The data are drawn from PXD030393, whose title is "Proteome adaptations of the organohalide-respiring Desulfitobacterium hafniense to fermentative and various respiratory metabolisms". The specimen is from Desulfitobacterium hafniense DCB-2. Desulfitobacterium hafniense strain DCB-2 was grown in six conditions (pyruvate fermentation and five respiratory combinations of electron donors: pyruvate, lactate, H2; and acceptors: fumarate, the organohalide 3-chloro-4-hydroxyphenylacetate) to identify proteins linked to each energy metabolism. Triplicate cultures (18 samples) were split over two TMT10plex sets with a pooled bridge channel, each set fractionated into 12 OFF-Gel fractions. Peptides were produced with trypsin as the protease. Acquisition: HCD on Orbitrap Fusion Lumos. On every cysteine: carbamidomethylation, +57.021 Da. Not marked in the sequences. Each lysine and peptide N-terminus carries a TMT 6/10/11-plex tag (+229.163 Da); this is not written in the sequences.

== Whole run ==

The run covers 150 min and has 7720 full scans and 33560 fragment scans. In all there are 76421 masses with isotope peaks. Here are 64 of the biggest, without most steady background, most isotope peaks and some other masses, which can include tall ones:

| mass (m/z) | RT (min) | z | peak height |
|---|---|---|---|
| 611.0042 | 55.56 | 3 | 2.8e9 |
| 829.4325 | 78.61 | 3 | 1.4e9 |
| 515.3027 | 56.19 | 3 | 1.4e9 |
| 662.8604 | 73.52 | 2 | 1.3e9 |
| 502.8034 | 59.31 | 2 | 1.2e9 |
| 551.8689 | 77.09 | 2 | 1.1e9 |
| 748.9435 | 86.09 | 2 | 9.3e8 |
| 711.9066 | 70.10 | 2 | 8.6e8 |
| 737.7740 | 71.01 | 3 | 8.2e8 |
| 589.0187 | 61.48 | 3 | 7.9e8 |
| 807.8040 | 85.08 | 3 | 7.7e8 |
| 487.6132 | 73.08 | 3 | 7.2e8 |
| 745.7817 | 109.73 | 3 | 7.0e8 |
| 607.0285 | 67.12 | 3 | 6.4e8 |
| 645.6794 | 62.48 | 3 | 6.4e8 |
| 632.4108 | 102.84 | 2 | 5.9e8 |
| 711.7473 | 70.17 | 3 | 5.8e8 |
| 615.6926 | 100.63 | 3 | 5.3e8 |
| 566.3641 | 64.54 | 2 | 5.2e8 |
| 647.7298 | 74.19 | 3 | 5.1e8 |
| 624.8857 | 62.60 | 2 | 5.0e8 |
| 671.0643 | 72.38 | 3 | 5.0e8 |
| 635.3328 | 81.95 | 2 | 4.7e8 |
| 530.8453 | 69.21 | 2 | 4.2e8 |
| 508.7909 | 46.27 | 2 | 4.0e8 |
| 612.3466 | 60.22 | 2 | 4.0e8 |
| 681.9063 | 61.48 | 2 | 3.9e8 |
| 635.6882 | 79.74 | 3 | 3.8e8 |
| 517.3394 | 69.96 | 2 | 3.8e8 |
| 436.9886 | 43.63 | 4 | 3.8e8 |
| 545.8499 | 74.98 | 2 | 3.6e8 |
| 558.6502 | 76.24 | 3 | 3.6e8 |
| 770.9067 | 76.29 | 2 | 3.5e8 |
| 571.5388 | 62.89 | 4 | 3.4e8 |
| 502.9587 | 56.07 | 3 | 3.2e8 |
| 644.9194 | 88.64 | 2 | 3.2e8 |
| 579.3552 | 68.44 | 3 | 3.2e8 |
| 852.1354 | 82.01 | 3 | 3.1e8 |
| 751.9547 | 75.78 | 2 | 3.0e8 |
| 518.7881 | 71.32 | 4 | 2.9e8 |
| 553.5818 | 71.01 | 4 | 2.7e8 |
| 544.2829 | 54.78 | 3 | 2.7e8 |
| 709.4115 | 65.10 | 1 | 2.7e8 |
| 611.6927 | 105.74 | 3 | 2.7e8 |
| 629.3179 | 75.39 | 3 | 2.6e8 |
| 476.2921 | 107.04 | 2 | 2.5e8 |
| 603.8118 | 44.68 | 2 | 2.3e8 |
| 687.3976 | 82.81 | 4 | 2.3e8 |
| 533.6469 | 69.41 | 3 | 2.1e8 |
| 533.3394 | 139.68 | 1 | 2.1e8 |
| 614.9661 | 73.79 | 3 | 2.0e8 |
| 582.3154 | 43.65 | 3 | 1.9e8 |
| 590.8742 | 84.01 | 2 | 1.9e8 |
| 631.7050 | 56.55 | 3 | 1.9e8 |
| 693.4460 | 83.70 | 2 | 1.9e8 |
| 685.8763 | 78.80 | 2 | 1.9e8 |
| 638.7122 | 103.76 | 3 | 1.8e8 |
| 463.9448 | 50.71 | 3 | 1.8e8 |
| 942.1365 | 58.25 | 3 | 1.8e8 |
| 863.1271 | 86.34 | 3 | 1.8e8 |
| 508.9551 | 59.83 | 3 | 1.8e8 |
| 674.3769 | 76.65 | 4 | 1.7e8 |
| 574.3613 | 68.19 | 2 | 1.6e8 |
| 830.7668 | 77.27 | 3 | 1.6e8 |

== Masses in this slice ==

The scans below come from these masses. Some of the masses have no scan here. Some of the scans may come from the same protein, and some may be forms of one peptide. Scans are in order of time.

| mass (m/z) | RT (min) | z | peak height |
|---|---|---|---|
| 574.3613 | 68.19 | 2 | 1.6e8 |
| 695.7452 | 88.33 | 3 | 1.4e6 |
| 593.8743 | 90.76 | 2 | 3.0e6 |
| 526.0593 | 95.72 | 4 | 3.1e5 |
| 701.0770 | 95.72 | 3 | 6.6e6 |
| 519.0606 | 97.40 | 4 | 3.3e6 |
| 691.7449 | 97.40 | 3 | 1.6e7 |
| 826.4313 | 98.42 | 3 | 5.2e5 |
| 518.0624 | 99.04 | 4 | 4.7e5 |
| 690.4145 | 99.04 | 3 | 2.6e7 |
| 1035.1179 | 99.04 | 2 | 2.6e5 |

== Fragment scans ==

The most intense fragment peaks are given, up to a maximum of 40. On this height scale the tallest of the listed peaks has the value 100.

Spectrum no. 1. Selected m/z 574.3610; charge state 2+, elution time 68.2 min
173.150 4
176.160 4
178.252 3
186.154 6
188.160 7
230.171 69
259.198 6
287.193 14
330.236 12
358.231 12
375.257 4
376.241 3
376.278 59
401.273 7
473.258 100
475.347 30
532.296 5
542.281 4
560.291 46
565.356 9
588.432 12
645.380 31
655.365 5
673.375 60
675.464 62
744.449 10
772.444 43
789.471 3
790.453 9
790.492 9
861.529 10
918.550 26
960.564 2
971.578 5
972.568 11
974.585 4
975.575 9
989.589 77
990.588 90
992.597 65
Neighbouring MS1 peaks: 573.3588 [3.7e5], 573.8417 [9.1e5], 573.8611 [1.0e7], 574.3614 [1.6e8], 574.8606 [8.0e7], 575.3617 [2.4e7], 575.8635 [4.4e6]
Peaks accounted for: y1 +K 376.278 | y2 +V 475.347 | y3 +L 588.432 | y4 +S 675.464 | y5 +D 790.492 | y6 +A 861.529 | b1 +G 287.193 | b2 +A 358.231 | b3 +D 473.258 | b4 +S 560.291 | b5 +L 673.375 | b6 +V 772.444 | b4-H2O 542.281 | b5-H2O 655.365 | a1 259.198 | a2 330.236 | a4 532.296 | a5 645.380 | a6 744.449 | parent-H2O²⁺ 565.356 | cleaved tag 230.171
Proposed sequence: GADSLVK
Estimated confidence: very strong, 99%
Protein: Pyruvate:ferredoxin oxidoreductase (Dhaf_0054, B8FY18)

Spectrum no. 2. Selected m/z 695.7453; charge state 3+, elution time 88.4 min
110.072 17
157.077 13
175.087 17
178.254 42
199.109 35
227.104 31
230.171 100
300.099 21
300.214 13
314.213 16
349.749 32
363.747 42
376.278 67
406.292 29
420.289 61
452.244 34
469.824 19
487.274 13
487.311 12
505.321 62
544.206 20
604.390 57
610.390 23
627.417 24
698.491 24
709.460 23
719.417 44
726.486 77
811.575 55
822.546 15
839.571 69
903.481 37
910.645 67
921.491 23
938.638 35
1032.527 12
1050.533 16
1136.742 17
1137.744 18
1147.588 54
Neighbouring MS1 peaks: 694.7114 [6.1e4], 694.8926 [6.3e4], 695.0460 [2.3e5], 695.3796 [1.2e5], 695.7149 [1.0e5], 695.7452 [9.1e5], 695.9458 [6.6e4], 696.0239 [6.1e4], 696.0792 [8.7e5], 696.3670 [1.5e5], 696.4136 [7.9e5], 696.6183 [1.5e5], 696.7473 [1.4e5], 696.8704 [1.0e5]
Peaks accounted for: y1 +K 376.278 | y2 +E 505.321 | y3 +V 604.390 | y4 +D 719.417 | y5 +W(ox) 921.491 | y6 +E 1050.533 | y7 +P 1147.588 | b4 627.417 | b4²⁺ 314.213 | b5 +V 726.486 | b5²⁺ 363.747 | b6 +I 839.571 | b6²⁺ 420.289 | b7 +V 938.638 | b7²⁺ 469.824 | y2-H2O 487.311 | y5-H2O 903.481 | y5-H2O²⁺ 452.244 | y6-H2O 1032.527 | b4-NH3 610.390 | b5-NH3 709.460 | b6-NH3 822.546 | a5 698.491 | a6 811.575 | a7 910.645 | internal PE-CO 199.109 | internal PE 227.104 | internal PEW(ox)D 544.206 | cleaved tag 230.171
Proposed sequence: RGIAVIVPEW(ox)DVEK
Estimated confidence: strong, 90%
Protein: Pyruvate:ferredoxin oxidoreductase (Dhaf_0054, B8FY18)

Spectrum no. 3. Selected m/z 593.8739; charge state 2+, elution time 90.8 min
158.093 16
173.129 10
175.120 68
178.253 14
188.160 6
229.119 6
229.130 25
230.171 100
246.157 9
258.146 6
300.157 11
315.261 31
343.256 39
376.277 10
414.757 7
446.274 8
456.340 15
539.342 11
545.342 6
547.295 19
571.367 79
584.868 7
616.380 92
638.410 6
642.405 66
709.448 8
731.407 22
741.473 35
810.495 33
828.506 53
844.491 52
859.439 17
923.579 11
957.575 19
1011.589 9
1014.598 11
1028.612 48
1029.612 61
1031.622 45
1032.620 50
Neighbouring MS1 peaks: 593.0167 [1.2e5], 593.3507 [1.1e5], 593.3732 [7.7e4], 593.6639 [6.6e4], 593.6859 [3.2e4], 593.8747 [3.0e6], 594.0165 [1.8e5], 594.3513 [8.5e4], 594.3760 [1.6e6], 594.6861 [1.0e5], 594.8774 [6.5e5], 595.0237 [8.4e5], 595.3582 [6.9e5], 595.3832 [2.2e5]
Peaks accounted for: y1 +R 175.120 | y2 +A 246.157 | y4 +SI 446.274 | y5 +V 545.342 | y6 +A 616.380 | y7 +D 731.407 | y8 +I 844.491 | b1 +I 343.256 | b2 +I 456.340 | b3 +D 571.367 | b4 +A 642.405 | b5 +V 741.473 | b6 +S 828.506 | y1-NH3 158.093 | y2-NH3 229.130 | b6-H2O 810.495 | b7-H2O 923.579 | a1 315.261 | parent-H2O²⁺ 584.868 | internal ID 229.119 | internal AVS 258.146 | internal IDA 300.157 | cleaved tag 230.171
Proposed sequence: IIDAVSIAR
Estimated confidence: very strong, 99%
Protein: Pyruvate:ferredoxin oxidoreductase (Dhaf_0054, B8FY18)

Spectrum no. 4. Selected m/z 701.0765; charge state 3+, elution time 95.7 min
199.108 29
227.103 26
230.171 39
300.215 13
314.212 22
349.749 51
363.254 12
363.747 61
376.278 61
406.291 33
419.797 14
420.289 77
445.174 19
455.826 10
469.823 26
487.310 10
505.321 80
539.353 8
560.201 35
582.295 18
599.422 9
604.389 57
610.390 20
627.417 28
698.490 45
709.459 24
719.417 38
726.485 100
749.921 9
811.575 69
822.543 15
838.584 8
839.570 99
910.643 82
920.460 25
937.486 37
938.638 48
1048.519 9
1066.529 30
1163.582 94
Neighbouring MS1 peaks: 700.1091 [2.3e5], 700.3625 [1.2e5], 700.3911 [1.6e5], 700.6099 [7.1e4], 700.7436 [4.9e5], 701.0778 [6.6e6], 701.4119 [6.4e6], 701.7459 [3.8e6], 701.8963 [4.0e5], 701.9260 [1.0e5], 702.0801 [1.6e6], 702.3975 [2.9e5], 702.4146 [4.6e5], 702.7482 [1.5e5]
Relative to scan 2, the neutral mass is about 15.99 Da heavier. The peaks in common include that scan's b6, b6²⁺, b7, b7²⁺, y1, y2, y3 and y4. Shifted by that mass: that scan's y5 to 937.486, y6 to 1066.529, y7 to 1163.582.
Peaks accounted for: y1 +K 376.278 | y2 +E 505.321 | y3 +V 604.389 | y4 +D 719.417 | y5 +W(diox) 937.486 | y6 +E 1066.529 | y7 +P 1163.582 | y7²⁺ 582.295 | b4 627.417 | b4²⁺ 314.212 | b5 +V 726.485 | b5²⁺ 363.747 | b6 +I 839.570 | b6²⁺ 420.289 | b7 +V 938.638 | b7²⁺ 469.823 | y2-H2O 487.310 | y5-NH3 920.460 | y6-H2O 1048.519 | b3-NH3 539.353 | b4-NH3 610.390 | b5-NH3 709.459 | b6-NH3 822.543 | a4 599.422 | a5 698.490 | a6 811.575 | a7 910.643 | internal PE-CO 199.108 | internal PE 227.103 | internal PEW(diox) 445.174 | internal PEW(diox)D 560.201 | cleaved tag 230.171
Proposed sequence: RGIAVIVPEW(diox)DVEK
Estimated confidence: strong, 90%
Protein: Pyruvate:ferredoxin oxidoreductase (Dhaf_0054, B8FY18)

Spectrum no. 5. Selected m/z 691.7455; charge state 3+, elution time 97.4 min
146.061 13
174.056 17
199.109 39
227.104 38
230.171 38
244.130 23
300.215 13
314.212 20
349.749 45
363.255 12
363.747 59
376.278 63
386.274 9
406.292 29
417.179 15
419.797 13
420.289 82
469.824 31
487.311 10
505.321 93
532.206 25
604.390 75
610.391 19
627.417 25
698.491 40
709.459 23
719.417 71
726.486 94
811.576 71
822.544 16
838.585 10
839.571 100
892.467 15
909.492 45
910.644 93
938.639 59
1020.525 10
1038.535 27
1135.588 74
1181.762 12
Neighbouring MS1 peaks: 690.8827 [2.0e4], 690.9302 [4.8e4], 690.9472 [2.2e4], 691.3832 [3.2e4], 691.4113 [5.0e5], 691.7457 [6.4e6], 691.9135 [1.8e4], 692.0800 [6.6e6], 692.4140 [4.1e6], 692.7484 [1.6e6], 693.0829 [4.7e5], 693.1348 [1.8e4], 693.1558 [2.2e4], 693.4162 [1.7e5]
Relative to scan 2, this peptide measures about 12.00 Da lighter. The peaks in common include scan 2's b6, b6²⁺, b7, b7²⁺, y1, y2, y3 and y4. Moved by the same mass: that scan's y5 to 909.492, y6 to 1038.535, y7 to 1135.588.
Peaks accounted for: y1 +K 376.278 | y2 +E 505.321 | y3 +V 604.390 | y4 +D 719.417 | y5 +W(kyn) 909.492 | y6 +E 1038.535 | y7 +P 1135.588 | b1 +R 386.274 | b4 +GIA 627.417 | b4²⁺ 314.212 | b5 +V 726.486 | b5²⁺ 363.747 | b6 +I 839.571 | b6²⁺ 420.289 | b7 +V 938.639 | b7²⁺ 469.824 | y2-H2O 487.311 | y5-NH3 892.467 | y6-H2O 1020.525 | b4-NH3 610.391 | b5-NH3 709.459 | b6-NH3 822.544 | a5 698.491 | a6 811.576 | a7 910.644 | internal PE-CO 199.109 | internal PE 227.104 | internal PEW(kyn) 417.179 | internal PEW(kyn)D 532.206 | cleaved tag 230.171
Proposed sequence: RGIAVIVPEW(kyn)DVEK
Estimated confidence: strong, 90%
Protein: Pyruvate:ferredoxin oxidoreductase (Dhaf_0054, B8FY18)

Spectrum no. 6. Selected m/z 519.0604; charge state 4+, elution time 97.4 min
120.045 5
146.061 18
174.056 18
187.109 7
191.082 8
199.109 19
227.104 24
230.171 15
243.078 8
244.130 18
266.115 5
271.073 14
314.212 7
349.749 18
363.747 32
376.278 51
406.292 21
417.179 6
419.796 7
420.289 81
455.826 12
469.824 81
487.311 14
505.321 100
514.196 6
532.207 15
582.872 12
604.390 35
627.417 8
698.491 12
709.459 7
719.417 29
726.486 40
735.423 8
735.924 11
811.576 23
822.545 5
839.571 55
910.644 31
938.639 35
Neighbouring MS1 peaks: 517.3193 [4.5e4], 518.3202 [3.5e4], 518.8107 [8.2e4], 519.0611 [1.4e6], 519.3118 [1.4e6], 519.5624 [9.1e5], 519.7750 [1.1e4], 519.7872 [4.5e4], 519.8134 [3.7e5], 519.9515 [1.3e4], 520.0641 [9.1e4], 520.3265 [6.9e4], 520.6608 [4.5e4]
The same neutral mass as scan 5, in a different charge state and at about the same time. Recurring here: scan 5's b6, b6²⁺, b7, b7²⁺, y1, y2, y3 and y4.
Peaks accounted for: y1 +K 376.278 | y2 +E 505.321 | y3 +V 604.390 | y4 +D 719.417 | b4 627.417 | b4²⁺ 314.212 | b5 +V 726.486 | b5²⁺ 363.747 | b6 +I 839.571 | b6²⁺ 420.289 | b7 +V 938.639 | b7²⁺ 469.824 | b9²⁺ +PE 582.872 | b11²⁺ +W(kyn)D 735.423 | y2-H2O 487.311 | b5-NH3 709.459 | b6-NH3 822.545 | a5 698.491 | a6 811.576 | a7 910.644 | internal PE-CO 199.109 | internal PE 227.104 | internal PEW(kyn) 417.179 | internal PEW(kyn)D 532.207 | cleaved tag 230.171 | b11²⁺ isotope 735.924
Proposed sequence: RGIAVIVPEW(kyn)DVEK
Estimated confidence: strong, 90%
Protein: Pyruvate:ferredoxin oxidoreductase (Dhaf_0054, B8FY18)

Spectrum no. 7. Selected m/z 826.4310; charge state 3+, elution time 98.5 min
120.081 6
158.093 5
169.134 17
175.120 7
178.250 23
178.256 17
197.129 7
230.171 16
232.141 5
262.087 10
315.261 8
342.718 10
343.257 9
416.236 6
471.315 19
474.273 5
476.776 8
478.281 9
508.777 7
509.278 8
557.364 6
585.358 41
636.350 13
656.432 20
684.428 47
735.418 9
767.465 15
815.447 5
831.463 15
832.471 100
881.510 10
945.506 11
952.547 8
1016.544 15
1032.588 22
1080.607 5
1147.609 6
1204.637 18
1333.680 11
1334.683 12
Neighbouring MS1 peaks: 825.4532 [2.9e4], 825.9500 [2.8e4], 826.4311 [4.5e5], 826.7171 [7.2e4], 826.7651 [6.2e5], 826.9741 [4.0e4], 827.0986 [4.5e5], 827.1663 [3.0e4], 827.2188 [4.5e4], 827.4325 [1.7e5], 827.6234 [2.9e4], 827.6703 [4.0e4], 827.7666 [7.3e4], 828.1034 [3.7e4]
Peaks accounted for: y1 +R 175.120 | y2 +G 232.141 | y4 +FV 478.281 | y6 +SA 636.350 | y7 +V 735.418 | y8 +P 832.471 | y10 +SL 1032.588 | y11 +D 1147.609 | y12 +G 1204.637 | y13 +E 1333.680 | b1 +I 343.257 | b2 +Q 471.315 | b3 +N 585.358 | b4 +V 684.428 | b5 +M(ox) 831.463 | b6 +N 945.506 | b7 +A 1016.544 | y1-NH3 158.093 | y8-NH3 815.447 | b5-CH4SO 767.465 | b6-CH4SO 881.510 | b7-CH4SO 952.547 | b8-CH4SO 1080.607 | a1 315.261 | a3 557.364 | a4 656.432 | internal PV-CO 169.134 | internal PV 197.129 | internal M(ox)N 262.087 | imm(F) 120.081 | cleaved tag 230.171 | y13 isotope 1334.683
Proposed sequence: IQNVM(ox)NAQEGDSLPVSAFVGR
Estimated confidence: very strong, 99%
Protein: Pyruvate:ferredoxin oxidoreductase (Dhaf_0054, B8FY18)

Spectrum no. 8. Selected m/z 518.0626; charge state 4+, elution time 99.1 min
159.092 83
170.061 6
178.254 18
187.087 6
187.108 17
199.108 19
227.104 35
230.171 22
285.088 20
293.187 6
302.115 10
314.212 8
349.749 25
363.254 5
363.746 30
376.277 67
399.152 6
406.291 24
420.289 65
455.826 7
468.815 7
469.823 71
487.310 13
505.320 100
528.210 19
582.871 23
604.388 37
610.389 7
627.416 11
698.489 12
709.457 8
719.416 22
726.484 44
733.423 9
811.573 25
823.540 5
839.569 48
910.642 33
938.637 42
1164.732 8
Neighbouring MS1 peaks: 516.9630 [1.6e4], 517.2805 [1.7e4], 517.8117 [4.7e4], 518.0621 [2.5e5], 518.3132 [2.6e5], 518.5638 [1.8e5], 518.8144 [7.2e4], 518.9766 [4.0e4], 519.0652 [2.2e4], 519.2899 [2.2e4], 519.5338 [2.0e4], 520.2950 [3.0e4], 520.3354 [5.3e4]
Compared with scan 6, this peptide measures about 3.99 Da lighter. The peaks in common include scan 6's b6²⁺, b7, b7²⁺, b9²⁺, y1, y2, y3 and y4. Shifted by that mass, divided by the ion's charge: scan 6's b11²⁺ to 733.423.
Peaks accounted for: y1 +K 376.277 | y2 +E 505.320 | y3 +V 604.388 | y4 +D 719.416 | b4 627.416 | b4²⁺ 314.212 | b5 +V 726.484 | b5²⁺ 363.746 | b6 +I 839.569 | b6²⁺ 420.289 | b7 +V 938.637 | b7²⁺ 469.823 | b9 +PE 1164.732 | b9²⁺ 582.871 | b11²⁺ +WD 733.423 | y2-H2O 487.310 | b4-NH3 610.389 | b5-NH3 709.457 | a5 698.489 | a6 811.573 | a7 910.642 | internal PE-CO 199.108 | internal PE 227.104 | internal WD 302.115 | internal PEWD 528.210 | imm(W) 159.092 | cleaved tag 230.171
Proposed sequence: RGIAVIVPEWDVEK
Estimated confidence: very strong, 99%
Protein: Pyruvate:ferredoxin oxidoreductase (Dhaf_0054, B8FY18)

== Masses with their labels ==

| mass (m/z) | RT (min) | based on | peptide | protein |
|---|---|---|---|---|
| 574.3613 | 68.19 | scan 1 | GADSLVK | Pyruvate:ferredoxin oxidoreductase (B8FY18) |
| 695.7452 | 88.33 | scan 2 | RGIAVIVPEW(ox)DVEK | Pyruvate:ferredoxin oxidoreductase (B8FY18) |
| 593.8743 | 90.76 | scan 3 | IIDAVSIAR | Pyruvate:ferredoxin oxidoreductase (B8FY18) |
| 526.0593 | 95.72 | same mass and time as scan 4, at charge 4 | RGIAVIVPEW(diox)DVEK | Pyruvate:ferredoxin oxidoreductase (B8FY18) |
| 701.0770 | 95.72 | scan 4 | RGIAVIVPEW(diox)DVEK | Pyruvate:ferredoxin oxidoreductase (B8FY18) |
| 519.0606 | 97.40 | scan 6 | RGIAVIVPEW(kyn)DVEK | Pyruvate:ferredoxin oxidoreductase (B8FY18) |
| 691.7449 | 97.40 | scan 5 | RGIAVIVPEW(kyn)DVEK | Pyruvate:ferredoxin oxidoreductase (B8FY18) |
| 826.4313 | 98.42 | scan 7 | IQNVM(ox)NAQEGDSLPVSAFVGR | Pyruvate:ferredoxin oxidoreductase (B8FY18) |
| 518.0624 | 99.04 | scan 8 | RGIAVIVPEWDVEK | Pyruvate:ferredoxin oxidoreductase (B8FY18) |
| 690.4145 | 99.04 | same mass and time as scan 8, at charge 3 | RGIAVIVPEWDVEK | Pyruvate:ferredoxin oxidoreductase (B8FY18) |
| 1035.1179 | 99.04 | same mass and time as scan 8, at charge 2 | RGIAVIVPEWDVEK | Pyruvate:ferredoxin oxidoreductase (B8FY18) |

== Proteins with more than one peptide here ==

- Scans 1, 2, 3, 4, 5, 6, 7 and 8: 4 peptides of Pyruvate:ferredoxin oxidoreductase (Dhaf_0054, B8FY18). These scans cover residues 540-548, 606-612, 642-662 and 677-690 of its 1176 residues.